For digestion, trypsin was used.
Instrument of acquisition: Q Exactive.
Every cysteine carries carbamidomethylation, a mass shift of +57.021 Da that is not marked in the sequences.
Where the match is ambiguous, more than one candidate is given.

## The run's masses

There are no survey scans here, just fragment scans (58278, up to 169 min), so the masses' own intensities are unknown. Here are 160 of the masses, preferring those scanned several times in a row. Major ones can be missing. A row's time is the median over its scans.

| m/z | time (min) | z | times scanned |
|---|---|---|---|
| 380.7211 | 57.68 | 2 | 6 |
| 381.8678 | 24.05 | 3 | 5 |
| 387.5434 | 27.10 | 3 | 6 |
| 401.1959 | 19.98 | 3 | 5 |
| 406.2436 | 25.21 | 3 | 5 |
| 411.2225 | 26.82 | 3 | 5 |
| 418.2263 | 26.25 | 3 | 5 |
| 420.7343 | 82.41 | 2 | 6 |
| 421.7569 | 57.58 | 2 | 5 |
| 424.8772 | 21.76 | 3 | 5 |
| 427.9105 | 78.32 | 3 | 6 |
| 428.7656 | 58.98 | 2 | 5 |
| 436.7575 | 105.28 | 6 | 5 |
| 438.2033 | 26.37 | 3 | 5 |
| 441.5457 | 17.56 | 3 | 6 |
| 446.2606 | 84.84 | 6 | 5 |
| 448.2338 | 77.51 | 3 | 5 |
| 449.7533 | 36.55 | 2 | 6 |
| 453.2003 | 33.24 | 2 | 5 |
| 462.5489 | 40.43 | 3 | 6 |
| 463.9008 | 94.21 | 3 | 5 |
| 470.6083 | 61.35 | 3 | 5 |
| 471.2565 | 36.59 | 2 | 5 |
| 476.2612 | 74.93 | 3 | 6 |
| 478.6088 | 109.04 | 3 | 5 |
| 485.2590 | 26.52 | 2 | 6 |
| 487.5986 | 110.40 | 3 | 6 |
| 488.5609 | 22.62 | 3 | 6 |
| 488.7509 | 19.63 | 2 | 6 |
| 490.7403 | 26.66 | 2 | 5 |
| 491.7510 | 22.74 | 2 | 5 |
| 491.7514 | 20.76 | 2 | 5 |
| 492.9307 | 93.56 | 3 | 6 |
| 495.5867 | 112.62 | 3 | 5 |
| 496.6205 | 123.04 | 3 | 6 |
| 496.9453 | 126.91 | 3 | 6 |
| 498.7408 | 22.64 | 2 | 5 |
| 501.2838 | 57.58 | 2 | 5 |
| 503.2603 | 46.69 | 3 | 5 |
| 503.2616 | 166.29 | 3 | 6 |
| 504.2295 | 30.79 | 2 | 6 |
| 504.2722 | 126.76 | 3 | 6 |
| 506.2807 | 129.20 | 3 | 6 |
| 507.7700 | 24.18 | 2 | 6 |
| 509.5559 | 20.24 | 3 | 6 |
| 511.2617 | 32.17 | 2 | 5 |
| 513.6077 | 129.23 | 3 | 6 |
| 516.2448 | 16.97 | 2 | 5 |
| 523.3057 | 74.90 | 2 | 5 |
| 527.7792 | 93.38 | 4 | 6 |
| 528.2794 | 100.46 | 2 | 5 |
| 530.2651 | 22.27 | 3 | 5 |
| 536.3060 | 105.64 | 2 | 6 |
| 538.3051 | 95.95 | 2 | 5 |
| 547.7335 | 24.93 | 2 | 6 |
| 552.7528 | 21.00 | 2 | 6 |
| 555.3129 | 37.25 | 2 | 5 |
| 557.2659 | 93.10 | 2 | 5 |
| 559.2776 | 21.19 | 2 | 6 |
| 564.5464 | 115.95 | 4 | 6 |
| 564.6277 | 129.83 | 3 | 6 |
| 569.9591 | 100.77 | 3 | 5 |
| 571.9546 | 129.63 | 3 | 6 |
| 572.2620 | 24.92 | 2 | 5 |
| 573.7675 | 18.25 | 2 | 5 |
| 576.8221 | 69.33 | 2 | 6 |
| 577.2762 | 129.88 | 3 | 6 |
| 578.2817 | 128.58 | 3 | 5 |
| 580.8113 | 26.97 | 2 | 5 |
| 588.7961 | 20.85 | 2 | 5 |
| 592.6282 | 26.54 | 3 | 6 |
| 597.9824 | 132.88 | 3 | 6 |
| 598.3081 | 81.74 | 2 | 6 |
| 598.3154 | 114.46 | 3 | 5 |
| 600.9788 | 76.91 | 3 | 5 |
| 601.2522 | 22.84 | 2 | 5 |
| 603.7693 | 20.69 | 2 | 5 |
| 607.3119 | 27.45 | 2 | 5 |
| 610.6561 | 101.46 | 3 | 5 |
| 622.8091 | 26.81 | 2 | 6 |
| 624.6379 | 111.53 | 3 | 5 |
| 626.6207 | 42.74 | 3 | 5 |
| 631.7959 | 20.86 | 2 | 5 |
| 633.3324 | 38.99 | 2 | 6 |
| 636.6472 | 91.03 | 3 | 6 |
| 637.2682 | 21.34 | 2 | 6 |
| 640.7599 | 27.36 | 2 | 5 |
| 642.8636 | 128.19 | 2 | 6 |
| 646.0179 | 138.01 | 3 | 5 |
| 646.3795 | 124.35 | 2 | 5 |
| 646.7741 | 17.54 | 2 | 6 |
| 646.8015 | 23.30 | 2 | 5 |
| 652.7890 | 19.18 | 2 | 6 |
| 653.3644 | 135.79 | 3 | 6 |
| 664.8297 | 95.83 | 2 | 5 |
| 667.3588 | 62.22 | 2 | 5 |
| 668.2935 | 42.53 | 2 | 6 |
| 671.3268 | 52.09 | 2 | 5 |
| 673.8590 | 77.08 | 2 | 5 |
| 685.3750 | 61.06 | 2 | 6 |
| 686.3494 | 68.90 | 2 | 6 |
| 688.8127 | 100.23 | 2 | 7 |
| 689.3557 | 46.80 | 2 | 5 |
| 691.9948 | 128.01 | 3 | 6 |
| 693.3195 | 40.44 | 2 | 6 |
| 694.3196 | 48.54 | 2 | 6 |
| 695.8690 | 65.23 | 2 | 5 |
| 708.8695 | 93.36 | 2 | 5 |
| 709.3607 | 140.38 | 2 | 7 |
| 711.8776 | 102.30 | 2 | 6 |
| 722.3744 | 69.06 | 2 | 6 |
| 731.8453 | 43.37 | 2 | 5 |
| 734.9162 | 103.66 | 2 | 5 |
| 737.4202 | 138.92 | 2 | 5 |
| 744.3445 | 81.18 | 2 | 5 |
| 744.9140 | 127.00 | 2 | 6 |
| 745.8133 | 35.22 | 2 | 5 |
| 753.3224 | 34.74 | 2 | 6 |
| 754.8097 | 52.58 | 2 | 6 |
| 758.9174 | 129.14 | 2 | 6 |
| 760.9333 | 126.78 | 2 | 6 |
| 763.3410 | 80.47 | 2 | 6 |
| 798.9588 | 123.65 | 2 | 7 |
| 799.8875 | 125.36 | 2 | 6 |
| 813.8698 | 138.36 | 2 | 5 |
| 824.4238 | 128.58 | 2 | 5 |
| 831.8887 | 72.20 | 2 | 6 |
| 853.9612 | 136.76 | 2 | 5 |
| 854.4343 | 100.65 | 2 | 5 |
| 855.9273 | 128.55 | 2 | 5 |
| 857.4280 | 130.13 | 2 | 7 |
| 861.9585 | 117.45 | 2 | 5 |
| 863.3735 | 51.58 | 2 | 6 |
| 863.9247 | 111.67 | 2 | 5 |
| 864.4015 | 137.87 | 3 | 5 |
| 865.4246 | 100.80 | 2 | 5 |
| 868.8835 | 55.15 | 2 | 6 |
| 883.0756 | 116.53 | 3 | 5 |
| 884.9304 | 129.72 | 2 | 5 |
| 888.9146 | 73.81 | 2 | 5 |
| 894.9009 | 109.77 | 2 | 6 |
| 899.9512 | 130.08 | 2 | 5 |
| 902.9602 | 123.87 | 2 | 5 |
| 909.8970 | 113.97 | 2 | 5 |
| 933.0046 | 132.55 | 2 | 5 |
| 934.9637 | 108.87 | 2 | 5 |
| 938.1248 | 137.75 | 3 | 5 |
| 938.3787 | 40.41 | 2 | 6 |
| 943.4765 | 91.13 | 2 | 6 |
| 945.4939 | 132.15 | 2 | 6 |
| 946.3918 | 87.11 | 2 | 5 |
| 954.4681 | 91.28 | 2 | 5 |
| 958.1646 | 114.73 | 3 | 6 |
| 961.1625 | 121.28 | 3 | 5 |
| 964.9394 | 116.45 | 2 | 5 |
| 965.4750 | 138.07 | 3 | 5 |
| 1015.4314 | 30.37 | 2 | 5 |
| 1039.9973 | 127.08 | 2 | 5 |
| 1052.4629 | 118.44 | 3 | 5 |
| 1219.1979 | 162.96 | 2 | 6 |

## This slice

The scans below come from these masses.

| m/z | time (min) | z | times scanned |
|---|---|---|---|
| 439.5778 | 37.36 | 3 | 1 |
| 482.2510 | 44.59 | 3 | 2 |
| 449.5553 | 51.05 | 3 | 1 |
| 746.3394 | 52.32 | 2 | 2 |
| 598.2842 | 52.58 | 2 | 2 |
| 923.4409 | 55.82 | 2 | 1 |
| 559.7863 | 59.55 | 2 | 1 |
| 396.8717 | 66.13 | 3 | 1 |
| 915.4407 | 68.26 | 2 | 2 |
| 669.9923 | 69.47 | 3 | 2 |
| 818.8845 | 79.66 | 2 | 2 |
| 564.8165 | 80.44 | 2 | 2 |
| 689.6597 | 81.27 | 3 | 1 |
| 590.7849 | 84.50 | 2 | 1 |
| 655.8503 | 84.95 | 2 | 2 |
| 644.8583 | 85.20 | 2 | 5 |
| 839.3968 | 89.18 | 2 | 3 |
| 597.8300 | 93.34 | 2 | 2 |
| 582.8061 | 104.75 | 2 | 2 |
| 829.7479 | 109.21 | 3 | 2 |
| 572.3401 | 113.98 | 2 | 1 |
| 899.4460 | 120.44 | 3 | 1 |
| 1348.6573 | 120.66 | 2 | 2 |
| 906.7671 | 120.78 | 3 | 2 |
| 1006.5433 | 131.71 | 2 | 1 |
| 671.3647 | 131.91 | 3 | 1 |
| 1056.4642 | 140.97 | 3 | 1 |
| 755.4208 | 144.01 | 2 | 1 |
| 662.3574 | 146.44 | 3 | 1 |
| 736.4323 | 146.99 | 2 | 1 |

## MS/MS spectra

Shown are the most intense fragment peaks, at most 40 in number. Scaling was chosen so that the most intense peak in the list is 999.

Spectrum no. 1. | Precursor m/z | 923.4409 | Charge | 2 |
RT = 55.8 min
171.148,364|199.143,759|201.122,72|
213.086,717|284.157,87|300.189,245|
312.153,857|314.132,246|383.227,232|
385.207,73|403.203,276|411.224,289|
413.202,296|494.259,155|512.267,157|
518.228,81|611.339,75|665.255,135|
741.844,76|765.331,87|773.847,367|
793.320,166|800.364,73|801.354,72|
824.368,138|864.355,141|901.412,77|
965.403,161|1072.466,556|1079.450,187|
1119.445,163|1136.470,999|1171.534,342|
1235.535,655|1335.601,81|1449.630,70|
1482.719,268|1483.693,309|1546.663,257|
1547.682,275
Leading candidate: VVTPDVVGNTAQM(+15.99)DNNR (99%)
Peak assignments:
y3	403.203
y4	518.228
y5	665.255
y6	793.320
y7	864.355
y8	965.403
y9	1079.450
y10	1136.470
y11	1235.535
y13	1449.630
y14 2+	773.847
y15 2+	824.368
b2	199.143
b3	300.189
b5	512.267
b6	611.339
y7-CH4SO	800.364
y8-CH4SO	901.412
y10-CH4SO	1072.466
y10-NH3	1119.445
y11-CH4SO	1171.534
y14-CH4SO 2+	741.844
y14-NH3 2+	765.331
b5-H2O	494.259
a2	171.148
int VT	201.122
int PD	213.086
int PDV	312.153
int TPD	314.132
int PDVV	411.224
int VTPD	413.202

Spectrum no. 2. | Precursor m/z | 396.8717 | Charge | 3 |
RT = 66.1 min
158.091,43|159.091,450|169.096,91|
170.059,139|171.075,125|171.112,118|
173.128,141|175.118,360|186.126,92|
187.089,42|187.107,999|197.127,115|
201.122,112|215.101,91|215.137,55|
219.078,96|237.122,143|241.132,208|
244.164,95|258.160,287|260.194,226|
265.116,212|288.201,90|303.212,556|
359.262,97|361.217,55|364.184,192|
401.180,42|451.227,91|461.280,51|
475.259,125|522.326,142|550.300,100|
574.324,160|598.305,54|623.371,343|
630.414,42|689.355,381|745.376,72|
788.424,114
Leading candidate: DVWVDVGDKR (99%)
Peak assignments:
y1	175.118
y2	303.212
y4	475.259
y5	574.324
y6	689.355
y7	788.424
b2	215.101
b3	401.180
y1-NH3	158.091
a2	187.107
immonium W	159.091

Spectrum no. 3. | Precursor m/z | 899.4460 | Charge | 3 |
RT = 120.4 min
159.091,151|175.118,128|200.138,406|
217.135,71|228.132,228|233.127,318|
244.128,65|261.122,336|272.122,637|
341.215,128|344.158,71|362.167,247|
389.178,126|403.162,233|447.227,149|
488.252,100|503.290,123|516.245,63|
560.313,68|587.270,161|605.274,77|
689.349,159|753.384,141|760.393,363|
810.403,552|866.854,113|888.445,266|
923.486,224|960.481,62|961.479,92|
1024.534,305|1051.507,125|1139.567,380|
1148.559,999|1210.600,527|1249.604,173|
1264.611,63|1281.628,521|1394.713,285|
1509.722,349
Leading candidate: NIIQNPGWYTPYTPYQAEISQGR (90%)
Peak assignments:
y1	175.118
y4	447.227
y5	560.313
y6	689.349
y7	760.393
y8	888.445
y9	1051.507
y10	1148.559
y11	1249.604
y13	1509.722
b2	228.132
b3	341.215
a2	200.138
int PY-CO	233.127
int PY	261.122
int YTP-H2O	344.158
int YTP	362.167
int PYQ	389.178
immonium W	159.091

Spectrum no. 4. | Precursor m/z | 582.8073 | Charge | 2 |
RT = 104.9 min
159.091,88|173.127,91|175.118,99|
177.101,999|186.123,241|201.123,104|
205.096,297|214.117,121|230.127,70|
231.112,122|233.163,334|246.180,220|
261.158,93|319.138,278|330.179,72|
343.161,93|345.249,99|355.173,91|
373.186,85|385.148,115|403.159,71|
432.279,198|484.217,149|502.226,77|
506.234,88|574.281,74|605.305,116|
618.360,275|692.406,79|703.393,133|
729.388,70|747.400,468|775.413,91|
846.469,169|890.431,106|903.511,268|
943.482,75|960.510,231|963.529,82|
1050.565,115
Leading candidate: GFNVEWSVVK (99%)
Peak assignments:
y2	246.180
y3	345.249
y4	432.279
y5	618.360
y6	747.400
y7	846.469
y8	960.510
b2	205.096
b3	319.138
y6-H2O	729.388
y8-NH3	943.482
a2	177.101
int NV-CO	186.123
int NV	214.117
int NVE	343.161
int WSV-H2O	355.173
int WSV	373.186
int EWS-H2O	385.148
int EWS	403.159
int VEWS	502.226
immonium W	159.091

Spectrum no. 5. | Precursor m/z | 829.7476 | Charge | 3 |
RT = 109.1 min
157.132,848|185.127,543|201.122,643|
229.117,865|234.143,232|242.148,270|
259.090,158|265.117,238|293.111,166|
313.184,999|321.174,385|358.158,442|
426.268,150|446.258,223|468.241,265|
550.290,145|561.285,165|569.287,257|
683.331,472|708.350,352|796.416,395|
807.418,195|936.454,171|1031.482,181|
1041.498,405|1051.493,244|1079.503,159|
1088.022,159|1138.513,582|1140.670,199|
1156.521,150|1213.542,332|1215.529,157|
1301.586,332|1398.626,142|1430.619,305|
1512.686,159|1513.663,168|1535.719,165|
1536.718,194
Leading candidate: ALQLAVEHLNGQGDGGMLNTFSSK (99%)
Peak assignments:
y2	234.143
y3	321.174
y4	468.241
y5	569.287
y6	683.331
y7	796.416
y10	1041.498
y11	1156.521
y12	1213.542
y14	1398.626
y20 2+	1031.482
y21 2+	1088.022
b2	185.127
b3	313.184
b4	426.268
y11-H2O	1138.513
y21-NH3 2+	1079.503
a2	157.132
int VE-CO	201.122
int VE	229.117
int LQ	242.148

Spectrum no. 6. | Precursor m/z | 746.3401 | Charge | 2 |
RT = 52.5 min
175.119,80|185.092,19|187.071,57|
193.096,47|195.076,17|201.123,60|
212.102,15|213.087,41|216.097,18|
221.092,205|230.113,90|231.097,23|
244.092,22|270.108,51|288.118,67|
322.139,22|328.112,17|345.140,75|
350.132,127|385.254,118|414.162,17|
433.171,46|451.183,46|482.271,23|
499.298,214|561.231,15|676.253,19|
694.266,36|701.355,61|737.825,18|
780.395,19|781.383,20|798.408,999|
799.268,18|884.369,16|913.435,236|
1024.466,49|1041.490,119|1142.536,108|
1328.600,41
Leading candidate: YGETQDPSDNPLR (99%)
Peak assignments:
y1	175.119
y3	385.254
y4	499.298
y6	701.355
y7	798.408
y8	913.435
y9	1041.490
y10	1142.536
y12	1328.600
b2	221.092
b3	350.132
b4	451.183
b6	694.266
y4-NH3	482.271
y7-H2O	780.395
y7-NH3	781.383
y9-NH3	1024.466
b4-H2O	433.171
b5-H2O	561.231
b6-H2O	676.253
a2	193.096
a3	322.139
precursor-NH3 2+	737.825
int PS	185.092
int GE	187.071
int NP	212.102
int DP	213.087
int QD-CO	216.097
int TQ	230.113
int ET	231.097
int QD	244.092
int GET-H2O	270.108
int GET	288.118
int TQD	345.140
int PSDN	414.162

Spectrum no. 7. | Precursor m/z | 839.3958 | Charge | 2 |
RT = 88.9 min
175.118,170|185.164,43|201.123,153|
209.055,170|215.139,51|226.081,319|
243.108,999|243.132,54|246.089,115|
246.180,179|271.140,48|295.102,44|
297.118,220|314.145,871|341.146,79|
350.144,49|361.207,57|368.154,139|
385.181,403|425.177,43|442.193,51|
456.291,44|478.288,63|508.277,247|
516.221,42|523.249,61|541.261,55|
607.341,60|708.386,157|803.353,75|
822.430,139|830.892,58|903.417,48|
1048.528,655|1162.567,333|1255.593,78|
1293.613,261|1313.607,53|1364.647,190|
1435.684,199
Leading candidate: NQAPM(+15.99)NPSNTVFDVK (99%)
Peak assignments:
y2	246.180
y3	361.207
y4	508.277
y5	607.341
y6	708.386
y7	822.430
y12	1364.647
y13	1435.684
b2	243.108
b3	314.145
b2-NH3	226.081
b3-NH3	297.118
int TV	201.123

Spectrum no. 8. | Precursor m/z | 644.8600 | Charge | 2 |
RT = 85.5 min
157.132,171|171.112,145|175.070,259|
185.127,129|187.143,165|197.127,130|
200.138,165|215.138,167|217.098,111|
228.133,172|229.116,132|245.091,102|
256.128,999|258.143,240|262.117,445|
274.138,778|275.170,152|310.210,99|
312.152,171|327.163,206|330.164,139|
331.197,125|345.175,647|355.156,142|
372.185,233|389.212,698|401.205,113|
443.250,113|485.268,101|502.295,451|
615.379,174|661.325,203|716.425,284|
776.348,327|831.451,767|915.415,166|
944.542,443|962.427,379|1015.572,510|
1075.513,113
Leading candidate: SSVAIDTIINQK (99%)
Peak assignments:
y2	275.170
y3	389.212
y4	502.295
y5	615.379
y6	716.425
y7	831.451
y8	944.542
y9	1015.572
b2	175.070
b3	274.138
b4	345.175
y2-NH3	258.143
y3-NH3	372.185
y4-NH3	485.268
b3-H2O	256.128
b4-H2O	327.163
int AI-CO	157.132
int VA	171.112
int AI	185.127
int TI-CO	187.143
int TI-H2O	197.127
int IN-CO	200.138
int TI	215.138
int IN	228.133
int ID	229.116
int IDT-H2O	312.152
int IDT	330.164
int IDTI	443.250

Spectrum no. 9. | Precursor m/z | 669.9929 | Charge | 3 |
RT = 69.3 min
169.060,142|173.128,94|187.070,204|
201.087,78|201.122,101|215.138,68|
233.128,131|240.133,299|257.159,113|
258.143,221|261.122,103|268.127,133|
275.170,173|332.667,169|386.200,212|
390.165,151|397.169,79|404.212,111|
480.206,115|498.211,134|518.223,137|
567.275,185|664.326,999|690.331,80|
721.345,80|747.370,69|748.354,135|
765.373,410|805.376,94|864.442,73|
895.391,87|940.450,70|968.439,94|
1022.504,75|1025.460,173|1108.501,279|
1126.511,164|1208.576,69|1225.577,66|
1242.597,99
Leading candidate: DKVSYTAGTVVDATFM(+15.99)SAK at M+1 (35%); or YEINADPRLTNLSSNSDV (20%)
Peak assignments for the leading candidate:
y12	1242.597
b7	765.373
b10	1022.504
y2-NH3	201.122
y9-NH3	968.439
y12-NH3	1225.577
b7-H2O	747.370
b7-NH3	748.354
b8-NH3	805.376

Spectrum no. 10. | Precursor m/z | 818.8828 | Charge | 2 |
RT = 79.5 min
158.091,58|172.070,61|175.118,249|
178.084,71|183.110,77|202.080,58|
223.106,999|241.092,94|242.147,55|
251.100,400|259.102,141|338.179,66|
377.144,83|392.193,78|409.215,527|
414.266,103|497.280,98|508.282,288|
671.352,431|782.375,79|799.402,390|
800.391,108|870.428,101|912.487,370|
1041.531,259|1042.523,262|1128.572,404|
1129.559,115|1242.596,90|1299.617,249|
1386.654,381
Leading candidate: SYSGNSELQYVAYR (99%)
Peak assignments:
y1	175.118
y2	338.179
y3	409.215
y4	508.282
y5	671.352
y6	799.402
y7	912.487
y8	1041.531
y10	1242.596
y11	1299.617
y12	1386.654
b2	251.100
y1-NH3	158.091
y3-NH3	392.193
y6-NH3	782.375
b4-H2O	377.144
a2	223.106
int GN	172.070
int NS	202.080
int SGN-H2O	241.092
int LQ	242.147
int SGN	259.102

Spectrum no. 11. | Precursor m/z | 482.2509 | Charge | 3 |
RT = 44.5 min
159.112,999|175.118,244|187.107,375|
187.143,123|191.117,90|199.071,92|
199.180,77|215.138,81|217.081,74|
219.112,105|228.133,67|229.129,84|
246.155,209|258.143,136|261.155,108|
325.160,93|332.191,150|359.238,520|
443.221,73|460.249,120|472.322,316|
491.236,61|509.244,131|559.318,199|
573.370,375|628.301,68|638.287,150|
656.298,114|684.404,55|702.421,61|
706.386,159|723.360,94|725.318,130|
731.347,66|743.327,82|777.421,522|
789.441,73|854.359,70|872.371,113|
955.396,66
Leading candidate: EGRPSESETLIAR (99%)
Peak assignments:
y1	175.118
y2	246.155
y3	359.238
y4	472.322
y5	573.370
y7	789.441
b6	656.298
b7	743.327
b8	872.371
y2-NH3	229.129
y6-H2O	684.404
b3-H2O	325.160
b5-H2O	509.244
b6-H2O	638.287
b7-H2O	725.318
b8-H2O	854.359
a6	628.301
int TL-CO	187.143
int SE-H2O	199.071
int TL	215.138
int SE	217.081

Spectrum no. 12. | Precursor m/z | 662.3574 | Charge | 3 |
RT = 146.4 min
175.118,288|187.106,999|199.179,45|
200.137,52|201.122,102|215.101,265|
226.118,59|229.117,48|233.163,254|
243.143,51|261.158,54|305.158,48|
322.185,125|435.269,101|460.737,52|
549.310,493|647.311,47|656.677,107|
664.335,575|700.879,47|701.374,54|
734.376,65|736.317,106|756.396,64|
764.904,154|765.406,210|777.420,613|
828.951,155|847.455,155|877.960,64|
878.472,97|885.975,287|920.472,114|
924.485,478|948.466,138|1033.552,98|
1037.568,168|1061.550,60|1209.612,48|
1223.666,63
Leading candidate: DVNKQEVLLFIDNIFR plus a sodium ion in place of a proton (+21.982 Da), site not determined (90%)
Peak assignments:
y1	175.118
y2	322.185
y3	435.269
y4	549.310
y5	664.335
y6	777.420
y7	924.485
y8	1037.568
y11 2+	700.879
y12 2+	764.904
y13 2+	828.951
y14 2+	885.975
b2	215.101
b6	736.317
b8	948.466
b9	1061.550
y2-NH3	305.158
y5-NH3	647.311
y12-NH3 2+	756.396
a2	187.106
a8	920.472
a9	1033.552
precursor-NH3 3+	656.677
int ID-CO	201.122
int ID	229.117
int LF-CO	233.163
int NK	243.143
int LF	261.158
y11 2+ M+1	701.374
y12 2+ M+1	765.406

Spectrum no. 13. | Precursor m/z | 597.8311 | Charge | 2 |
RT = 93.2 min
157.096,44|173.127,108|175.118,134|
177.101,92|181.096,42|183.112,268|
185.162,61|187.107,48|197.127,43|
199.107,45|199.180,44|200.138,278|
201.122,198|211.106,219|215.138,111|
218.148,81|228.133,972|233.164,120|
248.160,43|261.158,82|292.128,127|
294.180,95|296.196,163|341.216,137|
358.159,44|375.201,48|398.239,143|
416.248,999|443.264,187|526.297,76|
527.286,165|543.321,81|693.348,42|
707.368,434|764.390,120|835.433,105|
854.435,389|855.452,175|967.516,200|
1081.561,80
Leading candidate: LNLFYQPTAK (99%)
Peak assignments:
y2	218.148
y4	416.248
y6	707.368
y7	854.435
y8	967.516
y9	1081.561
b2	228.133
b3	341.216
y2-NH3	201.122
y4-H2O	398.239
y5-H2O	526.297
b2-NH3	211.106
a2	200.138
int PT-H2O	181.096
int PT	199.107
int LF-CO	233.164
int LF	261.158
int YQ	292.128
int NLF	375.201

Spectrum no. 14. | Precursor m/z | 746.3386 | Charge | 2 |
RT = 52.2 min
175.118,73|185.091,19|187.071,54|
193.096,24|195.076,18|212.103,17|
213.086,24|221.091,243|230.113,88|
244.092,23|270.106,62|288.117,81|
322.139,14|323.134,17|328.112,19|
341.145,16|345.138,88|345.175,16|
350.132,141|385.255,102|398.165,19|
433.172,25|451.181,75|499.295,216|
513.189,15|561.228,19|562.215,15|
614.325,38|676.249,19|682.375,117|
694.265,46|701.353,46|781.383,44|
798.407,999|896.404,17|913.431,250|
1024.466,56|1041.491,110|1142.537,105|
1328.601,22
The same precursor as scan 6 and at about the same time. Shared peaks include that scan's y3, y4, y6, y7, y8, y9, y10 and y12.
Leading candidate: YGETQDPSDNPLR (99%)
Peak assignments:
y1	175.118
y3	385.255
y4	499.295
y5	614.325
y6	701.353
y7	798.407
y8	913.431
y9	1041.491
y10	1142.537
y12	1328.601
b2	221.091
b3	350.132
b4	451.181
b6	694.265
y7-NH3	781.383
y8-NH3	896.404
y9-NH3	1024.466
b4-H2O	433.172
b5-H2O	561.228
b5-NH3	562.215
b6-H2O	676.249
a2	193.096
a3	322.139
int PS	185.091
int GE	187.071
int NP	212.103
int DP	213.086
int TQ	230.113
int QD	244.092
int GET-H2O	270.106
int GET	288.117
int QDP	341.145
int TQD	345.138

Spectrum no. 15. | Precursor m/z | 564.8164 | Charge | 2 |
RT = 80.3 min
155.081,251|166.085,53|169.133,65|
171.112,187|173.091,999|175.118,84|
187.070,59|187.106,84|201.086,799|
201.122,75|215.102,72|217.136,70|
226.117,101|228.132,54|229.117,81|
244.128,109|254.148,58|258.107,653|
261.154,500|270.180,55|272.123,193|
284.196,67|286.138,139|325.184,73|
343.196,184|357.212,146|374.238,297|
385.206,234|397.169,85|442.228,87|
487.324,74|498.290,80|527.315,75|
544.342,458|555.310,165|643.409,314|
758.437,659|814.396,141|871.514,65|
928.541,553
Leading candidate: unidentified

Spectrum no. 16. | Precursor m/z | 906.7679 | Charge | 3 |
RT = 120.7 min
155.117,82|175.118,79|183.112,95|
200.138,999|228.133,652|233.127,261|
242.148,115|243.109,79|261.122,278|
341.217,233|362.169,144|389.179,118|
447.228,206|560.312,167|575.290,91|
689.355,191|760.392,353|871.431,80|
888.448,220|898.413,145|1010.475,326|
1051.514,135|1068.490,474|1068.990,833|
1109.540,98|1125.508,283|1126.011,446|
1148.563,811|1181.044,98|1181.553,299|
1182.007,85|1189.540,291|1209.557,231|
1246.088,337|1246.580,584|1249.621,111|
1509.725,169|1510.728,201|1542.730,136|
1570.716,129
Leading candidate: unidentified

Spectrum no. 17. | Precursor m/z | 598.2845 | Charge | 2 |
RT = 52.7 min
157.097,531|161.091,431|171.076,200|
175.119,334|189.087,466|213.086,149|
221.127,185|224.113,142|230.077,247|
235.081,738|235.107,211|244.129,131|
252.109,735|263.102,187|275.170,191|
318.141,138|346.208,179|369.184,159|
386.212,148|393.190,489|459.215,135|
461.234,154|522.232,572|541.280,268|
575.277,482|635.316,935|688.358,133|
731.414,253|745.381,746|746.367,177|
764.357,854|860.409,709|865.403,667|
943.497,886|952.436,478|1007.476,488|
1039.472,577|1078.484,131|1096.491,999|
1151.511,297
Leading candidate: STFDGLNDAQK (99%)
Peak assignments:
y2	275.170
y3	346.208
y4	461.234
y5	575.277
y6	688.358
y7	745.381
y8	860.409
y9	1007.476
b2	189.087
b2-H2O	171.076
b3-H2O	318.141
a2	161.091

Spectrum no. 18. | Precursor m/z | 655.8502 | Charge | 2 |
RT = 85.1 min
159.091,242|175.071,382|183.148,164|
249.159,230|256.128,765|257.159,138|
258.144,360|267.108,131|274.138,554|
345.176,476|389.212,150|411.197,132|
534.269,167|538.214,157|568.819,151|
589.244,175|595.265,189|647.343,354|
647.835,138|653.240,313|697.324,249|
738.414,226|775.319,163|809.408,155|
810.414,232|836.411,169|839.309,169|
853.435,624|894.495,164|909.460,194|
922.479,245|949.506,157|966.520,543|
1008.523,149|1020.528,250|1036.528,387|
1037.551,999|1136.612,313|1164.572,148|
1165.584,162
Against scan 8, the neutral mass is about 21.98 Da heavier. Recurring here: that scan's b2, b3, b4 and y3. Moved by the same mass: that scan's y7 to 853.435, y8 to 966.520, y9 to 1037.551.
Leading candidate: SSVAIDTIINQK + a sodium ion in place of a proton (+21.982 Da) (site open) (90%)
Peak assignments:
y3	389.212
y7	853.435
y8	966.520
y9	1037.551
y10	1136.612
y10 2+	568.819
b2	175.071
b3	274.138
b4	345.176
b6	595.265
b8	809.408
b9	922.479
b10	1036.528
b11	1164.572
y2-H2O	257.159
y2-NH3	258.144
y7-NH3	836.411
y8-NH3	949.506
y9-NH3	1020.528
b3-H2O	256.128
a10	1008.523
precursor-NH3 2+	647.343
b11 M+1	1165.584

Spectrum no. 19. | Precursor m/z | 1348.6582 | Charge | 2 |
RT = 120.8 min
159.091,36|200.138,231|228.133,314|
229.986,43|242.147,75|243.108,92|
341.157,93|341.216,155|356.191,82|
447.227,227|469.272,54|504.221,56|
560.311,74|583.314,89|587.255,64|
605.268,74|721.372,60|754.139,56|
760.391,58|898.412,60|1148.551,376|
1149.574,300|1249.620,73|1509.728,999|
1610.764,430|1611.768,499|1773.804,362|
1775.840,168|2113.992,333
The same neutral mass as scan 3, in a different charge state and at about the same time. Recurring here: scan 3's b2, b3, y4, y5, y7, y10, y11 and y13.
Leading candidate: NIIQNPGWYTPYTPYQAEISQGR (99%)
Peak assignments:
y4	447.227
y5	560.311
y7	760.391
y10	1148.551
y11	1249.620
y13	1509.728
y14	1610.764
y15	1773.804
y18	2113.992
b2	228.133
b3	341.216
b4	469.272
b5	583.314
a2	200.138
int IQ	242.147
int QN	243.108
int PGW	341.157
int IQN	356.191
int PGWY	504.221
int PGWYT	605.268
immonium W	159.091
y14 M+1	1611.768

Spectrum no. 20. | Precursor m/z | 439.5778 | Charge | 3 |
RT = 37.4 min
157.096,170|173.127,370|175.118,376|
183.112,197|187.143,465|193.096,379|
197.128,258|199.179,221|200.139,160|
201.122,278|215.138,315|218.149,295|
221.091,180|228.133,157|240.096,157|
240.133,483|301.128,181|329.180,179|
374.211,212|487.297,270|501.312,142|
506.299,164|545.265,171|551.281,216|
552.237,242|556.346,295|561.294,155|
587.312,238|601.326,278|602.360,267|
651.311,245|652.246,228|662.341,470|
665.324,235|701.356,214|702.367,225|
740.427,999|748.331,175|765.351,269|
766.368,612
Leading candidate: VGYEKPSPIQAK (70%)
Peak assignments:
y2	218.149
y5	556.346
y7	740.427
b2	157.096
y2-H2O	200.139
y2-NH3	201.122
y3-NH3	329.180

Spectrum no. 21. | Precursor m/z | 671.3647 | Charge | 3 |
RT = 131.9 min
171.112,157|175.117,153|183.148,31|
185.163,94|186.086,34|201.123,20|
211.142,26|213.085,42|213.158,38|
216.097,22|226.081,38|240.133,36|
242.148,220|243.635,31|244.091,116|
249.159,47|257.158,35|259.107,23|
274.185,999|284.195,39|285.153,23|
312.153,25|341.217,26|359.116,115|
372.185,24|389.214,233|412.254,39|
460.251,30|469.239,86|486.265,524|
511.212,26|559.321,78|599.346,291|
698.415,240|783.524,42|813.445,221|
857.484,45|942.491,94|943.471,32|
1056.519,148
Leading candidate: AVIQFIQGVNEDVIPDVR (99%)
Peak assignments:
y1	175.117
y2	274.185
y3	389.214
y4	486.265
y4 2+	243.635
y5	599.346
y6	698.415
y7	813.445
y8	942.491
y9	1056.519
b2	171.112
b3	284.195
b4	412.254
b5	559.321
b8	857.484
y2-NH3	257.158
y3-NH3	372.185
y4-NH3	469.239
int IP-CO	183.148
int VI-CO	185.163
int QG	186.086
int IP	211.142
int PD	213.085
int VI	213.158
int NE-CO	216.097
int NE-H2O	226.081
int IQ	242.148
int NE	244.091
int QGV	285.153
int PDV	312.153
int VIQ	341.217
int NED	359.116

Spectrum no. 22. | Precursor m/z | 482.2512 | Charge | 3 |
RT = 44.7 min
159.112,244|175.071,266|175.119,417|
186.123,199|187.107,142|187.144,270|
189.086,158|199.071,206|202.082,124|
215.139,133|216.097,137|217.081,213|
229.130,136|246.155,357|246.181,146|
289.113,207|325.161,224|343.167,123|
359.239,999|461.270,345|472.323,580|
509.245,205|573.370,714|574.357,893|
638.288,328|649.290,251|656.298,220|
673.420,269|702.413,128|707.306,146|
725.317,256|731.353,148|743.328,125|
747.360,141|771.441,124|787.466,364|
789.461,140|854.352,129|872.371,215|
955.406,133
Same precursor as scan 11 and at about the same time. The peaks in common include scan 11's b6, b7, b8, y1, y2, y3, y4 and y5.
Leading candidate: EGRPSESETLIAR (99%)
Peak assignments:
y1	175.119
y2	246.155
y3	359.239
y4	472.323
y5	573.370
y6	702.413
b3	343.167
b6	656.298
b7	743.328
b8	872.371
y2-NH3	229.130
y7-H2O	771.441
b3-H2O	325.161
b5-H2O	509.245
b6-H2O	638.288
b7-H2O	725.317
b9-H2O	955.406
int TL-CO	187.144
int SE-CO	189.086
int SE-H2O	199.071
int TL	215.139
int SE	217.081

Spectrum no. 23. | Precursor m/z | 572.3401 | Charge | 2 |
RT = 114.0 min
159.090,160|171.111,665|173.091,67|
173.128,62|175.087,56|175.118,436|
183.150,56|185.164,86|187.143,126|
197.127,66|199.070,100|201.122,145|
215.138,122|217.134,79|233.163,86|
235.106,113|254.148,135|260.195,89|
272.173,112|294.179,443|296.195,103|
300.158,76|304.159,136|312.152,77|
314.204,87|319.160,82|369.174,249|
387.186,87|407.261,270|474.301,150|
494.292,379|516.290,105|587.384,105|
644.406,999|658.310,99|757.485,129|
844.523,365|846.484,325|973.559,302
Leading candidate: GIESIGLSVLR (99%)
Peak assignments:
y1	175.118
y4	474.301
y5	587.384
y6	644.406
y7	757.485
y8	844.523
y9	973.559
b2	171.111
b3	300.158
b4	387.186
b4-H2O	369.174
int SI-CO	173.128
int SI	201.122

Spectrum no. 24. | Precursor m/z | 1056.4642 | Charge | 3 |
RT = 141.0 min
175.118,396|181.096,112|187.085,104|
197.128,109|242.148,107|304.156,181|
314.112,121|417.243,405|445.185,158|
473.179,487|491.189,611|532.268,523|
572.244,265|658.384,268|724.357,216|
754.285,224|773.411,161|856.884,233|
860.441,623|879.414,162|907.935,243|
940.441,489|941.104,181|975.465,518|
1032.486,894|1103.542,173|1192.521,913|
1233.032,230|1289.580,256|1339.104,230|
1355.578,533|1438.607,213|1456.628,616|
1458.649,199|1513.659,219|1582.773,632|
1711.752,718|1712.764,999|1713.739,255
Leading candidate: unknown

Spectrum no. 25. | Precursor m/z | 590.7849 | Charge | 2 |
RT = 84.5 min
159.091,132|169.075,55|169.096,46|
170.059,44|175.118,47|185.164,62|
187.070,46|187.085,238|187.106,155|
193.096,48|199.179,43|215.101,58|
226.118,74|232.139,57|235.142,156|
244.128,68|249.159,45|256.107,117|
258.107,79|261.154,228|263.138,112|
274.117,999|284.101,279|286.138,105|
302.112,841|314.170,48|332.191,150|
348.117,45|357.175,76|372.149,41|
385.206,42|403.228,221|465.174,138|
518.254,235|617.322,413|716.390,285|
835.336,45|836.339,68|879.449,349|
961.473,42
Leading candidate: DWYVVDAANK (99%)
Peak assignments:
y2	261.154
y3	332.191
y4	403.228
y5	518.254
y6	617.322
y7	716.390
y8	879.449
b2	302.112
b3	465.174
y2-NH3	244.128
b2-H2O	284.101
a2	274.117
int DA	187.070
int VD-CO	187.106
int VD	215.101
int YV-CO	235.142
int DAA	258.107
int YV	263.138
int VDA	286.138
int VVD	314.170
int VDAA	357.175
int DAAN	372.149
int VVDA	385.206
immonium W	159.091

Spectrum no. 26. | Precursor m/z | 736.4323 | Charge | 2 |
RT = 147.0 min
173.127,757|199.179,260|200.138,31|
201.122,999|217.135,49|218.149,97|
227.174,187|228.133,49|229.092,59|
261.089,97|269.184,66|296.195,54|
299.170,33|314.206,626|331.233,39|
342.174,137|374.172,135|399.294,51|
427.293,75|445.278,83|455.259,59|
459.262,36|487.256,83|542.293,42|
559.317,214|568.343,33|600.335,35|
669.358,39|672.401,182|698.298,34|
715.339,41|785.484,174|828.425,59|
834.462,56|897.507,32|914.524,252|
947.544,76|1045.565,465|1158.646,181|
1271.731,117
Leading candidate: TVLIMELINNIAK (99%)
Peak assignments:
y2	218.149
y3	331.233
y4	445.278
y5	559.317
y6	672.401
y7	785.484
y8	914.524
y9	1045.565
y10	1158.646
y11	1271.731
b2	201.122
b3	314.206
b4	427.293
y2-H2O	200.138
y5-NH3	542.293
y8-NH3	897.507
b3-H2O	296.195
b6-H2O	669.358
a2	173.127
a4	399.294
int LI-CO	199.179
int LI	227.174
int IN	228.133
int NN	229.092
int ME	261.089
int NIA	299.170
int INN	342.174
int IME	374.172
int LINN	455.259
int LIME	487.256

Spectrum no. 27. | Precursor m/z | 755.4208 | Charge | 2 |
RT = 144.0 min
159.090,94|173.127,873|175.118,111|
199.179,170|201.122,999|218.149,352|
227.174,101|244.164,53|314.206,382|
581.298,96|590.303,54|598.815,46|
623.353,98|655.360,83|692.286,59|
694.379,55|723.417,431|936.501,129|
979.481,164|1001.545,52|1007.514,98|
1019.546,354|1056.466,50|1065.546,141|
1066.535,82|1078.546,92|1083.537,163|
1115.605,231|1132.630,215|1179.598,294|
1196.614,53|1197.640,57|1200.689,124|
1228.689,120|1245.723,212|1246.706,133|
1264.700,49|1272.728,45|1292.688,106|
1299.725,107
Leading candidate: not identified

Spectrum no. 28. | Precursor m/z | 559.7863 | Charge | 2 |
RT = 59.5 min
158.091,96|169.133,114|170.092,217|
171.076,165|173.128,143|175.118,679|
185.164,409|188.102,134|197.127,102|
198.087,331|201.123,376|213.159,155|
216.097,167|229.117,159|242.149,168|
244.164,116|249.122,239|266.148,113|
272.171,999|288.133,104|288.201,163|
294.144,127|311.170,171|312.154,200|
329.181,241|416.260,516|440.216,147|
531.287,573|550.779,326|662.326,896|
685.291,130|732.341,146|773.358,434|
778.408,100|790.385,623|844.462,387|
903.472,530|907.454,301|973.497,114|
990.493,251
Leading candidate: QSLQMDQIR (99%)
Peak assignments:
y1	175.118
y2	288.201
y3	416.260
y4	531.287
y4 2+	266.148
y5	662.326
y6	790.385
y7	903.472
y8	990.493
b2	216.097
b3	329.181
y1-NH3	158.091
y6-NH3	773.358
b2-H2O	198.087
b3-H2O	311.170
b3-NH3	312.154
b4-NH3	440.216
b6-H2O	685.291
a2	188.102
precursor-H2O 2+	550.779
int SL-CO	173.128
int SL	201.123
int LQ	242.149

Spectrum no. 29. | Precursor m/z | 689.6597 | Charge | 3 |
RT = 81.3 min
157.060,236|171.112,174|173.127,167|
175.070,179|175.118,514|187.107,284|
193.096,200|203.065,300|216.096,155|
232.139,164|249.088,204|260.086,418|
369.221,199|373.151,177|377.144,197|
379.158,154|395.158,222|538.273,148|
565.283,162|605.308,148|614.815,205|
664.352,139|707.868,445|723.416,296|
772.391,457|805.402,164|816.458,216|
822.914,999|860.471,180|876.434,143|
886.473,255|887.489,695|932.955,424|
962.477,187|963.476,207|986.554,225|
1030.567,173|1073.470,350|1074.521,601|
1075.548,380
Leading candidate: SDGYTESVVGLGNINDRDR (99%)
Peak assignments:
y1	175.118
y10 2+	565.283
y11 2+	614.815
y12 2+	664.352
y13 2+	707.868
y14 2+	772.391
y15 2+	822.914
y17 2+	932.955
b2	203.065
b3	260.086
a2	175.070

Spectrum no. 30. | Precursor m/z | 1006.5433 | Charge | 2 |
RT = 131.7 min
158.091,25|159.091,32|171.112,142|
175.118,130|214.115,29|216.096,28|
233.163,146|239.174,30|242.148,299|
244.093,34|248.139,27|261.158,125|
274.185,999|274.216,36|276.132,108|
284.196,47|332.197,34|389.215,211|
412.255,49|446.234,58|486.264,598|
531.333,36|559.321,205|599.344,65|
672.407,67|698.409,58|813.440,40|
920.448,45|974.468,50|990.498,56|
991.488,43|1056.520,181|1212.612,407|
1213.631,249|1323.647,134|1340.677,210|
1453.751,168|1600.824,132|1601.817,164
The same neutral mass as scan 21, at another charge and at about the same time. Shared peaks include that scan's y1, y2, y3, y4, y5, y6, y7 and y9.
Leading candidate: AVIQFIQGVNEDVIPDVR (99%)
Peak assignments:
y1	175.118
y2	274.185
y3	389.215
y4	486.264
y5	599.344
y6	698.409
y7	813.440
y9	1056.520
y11	1212.612
y12	1340.677
y13	1453.751
y14	1600.824
b2	171.112
b3	284.196
b4	412.255
b5	559.321
b6	672.407
y1-NH3	158.091
y12-NH3	1323.647
int VN	214.115
int NE-CO	216.096
int FI-CO	233.163
int IQ	242.148
int NE	244.093
int QF-CO	248.139
int FI	261.158
int QF	276.132
int FIQG	446.234
y14 M+1	1601.817

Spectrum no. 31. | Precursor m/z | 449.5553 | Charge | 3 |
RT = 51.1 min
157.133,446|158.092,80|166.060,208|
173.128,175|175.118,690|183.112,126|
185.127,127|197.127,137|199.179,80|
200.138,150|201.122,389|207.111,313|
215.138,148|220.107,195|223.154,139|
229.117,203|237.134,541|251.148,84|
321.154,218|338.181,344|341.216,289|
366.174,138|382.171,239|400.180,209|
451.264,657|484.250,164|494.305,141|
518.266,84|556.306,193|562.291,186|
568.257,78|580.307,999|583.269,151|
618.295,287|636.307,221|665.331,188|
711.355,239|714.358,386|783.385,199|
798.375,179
Leading candidate: VHPSQSMELYR (99%)
Peak assignments:
y1	175.118
y2	338.181
y3	451.264
y4	580.307
y6	798.375
b2	237.134
b6	636.307
y1-NH3	158.092
y2-NH3	321.154
y4-H2O	562.291
b6-H2O	618.295
int PSQS	400.180

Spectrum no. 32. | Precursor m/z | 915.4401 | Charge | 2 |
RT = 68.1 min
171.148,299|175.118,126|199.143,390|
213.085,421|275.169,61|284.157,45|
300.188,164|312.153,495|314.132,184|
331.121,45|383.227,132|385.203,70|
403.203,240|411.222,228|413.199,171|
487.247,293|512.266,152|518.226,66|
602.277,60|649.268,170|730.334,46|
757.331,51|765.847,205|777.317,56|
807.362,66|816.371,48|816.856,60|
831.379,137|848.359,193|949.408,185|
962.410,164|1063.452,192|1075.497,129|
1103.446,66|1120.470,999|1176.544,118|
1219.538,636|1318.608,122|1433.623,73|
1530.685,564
Against scan 1, this peptide measures about 16.00 Da lighter. Recurring here: that scan's b2, b3, b5, y3 and y4. Moved by the same mass: scan 1's y5 to 649.268, y6 to 777.317, y7 to 848.359, y8 to 949.408, y9 to 1063.452.
Leading candidate: VVTPDVVGNTAQMDNNR (99%)
Peak assignments:
y1	175.118
y3	403.203
y4	518.226
y5	649.268
y6	777.317
y7	848.359
y8	949.408
y9	1063.452
y10	1120.470
y11	1219.538
y12	1318.608
y13	1433.623
y14	1530.685
y14 2+	765.847
y15 2+	816.371
b2	199.143
b3	300.188
b5	512.266
y10-NH3	1103.446
y14-NH3 2+	757.331
y15-H2O 2+	807.362
a2	171.148
int PD	213.085
int PDV	312.153
int TPD	314.132
int PDVV	411.222
int VTPD	413.199
Probable co-eluting peptide: ASGDYCTIMTQDPDAGK [z=2] - y3 275.169, b4 331.121, y5 487.247, y6 602.277, y7 730.334, y8 831.379, y10 1075.497, y11 1176.544

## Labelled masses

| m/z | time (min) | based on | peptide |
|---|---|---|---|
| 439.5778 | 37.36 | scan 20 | VGYEKPSPIQAK (uncertain) |
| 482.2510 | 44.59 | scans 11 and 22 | EGRPSESETLIAR |
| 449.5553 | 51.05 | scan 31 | VHPSQSMELYR |
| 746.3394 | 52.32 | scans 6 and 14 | YGETQDPSDNPLR |
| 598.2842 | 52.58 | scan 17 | STFDGLNDAQK |
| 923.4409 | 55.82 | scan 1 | VVTPDVVGNTAQM(+15.99)DNNR |
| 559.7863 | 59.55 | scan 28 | QSLQMDQIR |
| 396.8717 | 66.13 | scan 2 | DVWVDVGDKR |
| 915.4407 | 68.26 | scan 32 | VVTPDVVGNTAQMDNNR |
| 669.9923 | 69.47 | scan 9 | DKVSYTAGTVVDATFM(+15.99)SAK at M+1 (only a guess) |
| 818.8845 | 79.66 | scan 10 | SYSGNSELQYVAYR |
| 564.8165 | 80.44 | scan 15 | unassigned |
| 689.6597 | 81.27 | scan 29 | SDGYTESVVGLGNINDRDR |
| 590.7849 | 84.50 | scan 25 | DWYVVDAANK |
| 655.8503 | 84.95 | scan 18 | SSVAIDTIINQK and a sodium ion in place of a proton (+21.982 Da), position not fixed by the fragments |
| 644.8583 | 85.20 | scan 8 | SSVAIDTIINQK |
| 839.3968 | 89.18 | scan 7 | NQAPM(+15.99)NPSNTVFDVK |
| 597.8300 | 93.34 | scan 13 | LNLFYQPTAK |
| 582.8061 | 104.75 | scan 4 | GFNVEWSVVK |
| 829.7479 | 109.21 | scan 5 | ALQLAVEHLNGQGDGGMLNTFSSK |
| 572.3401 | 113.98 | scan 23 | GIESIGLSVLR |
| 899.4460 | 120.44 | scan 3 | NIIQNPGWYTPYTPYQAEISQGR |
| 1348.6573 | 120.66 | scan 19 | NIIQNPGWYTPYTPYQAEISQGR |
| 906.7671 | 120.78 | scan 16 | unassigned |
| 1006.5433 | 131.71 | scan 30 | AVIQFIQGVNEDVIPDVR |
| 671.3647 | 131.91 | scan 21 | AVIQFIQGVNEDVIPDVR |
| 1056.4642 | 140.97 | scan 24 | unassigned |
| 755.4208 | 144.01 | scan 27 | unassigned |
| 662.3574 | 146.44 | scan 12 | DVNKQEVLLFIDNIFR + a sodium ion in place of a proton (+21.982 Da) (site open) |
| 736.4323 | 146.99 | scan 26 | TVLIMELINNIAK |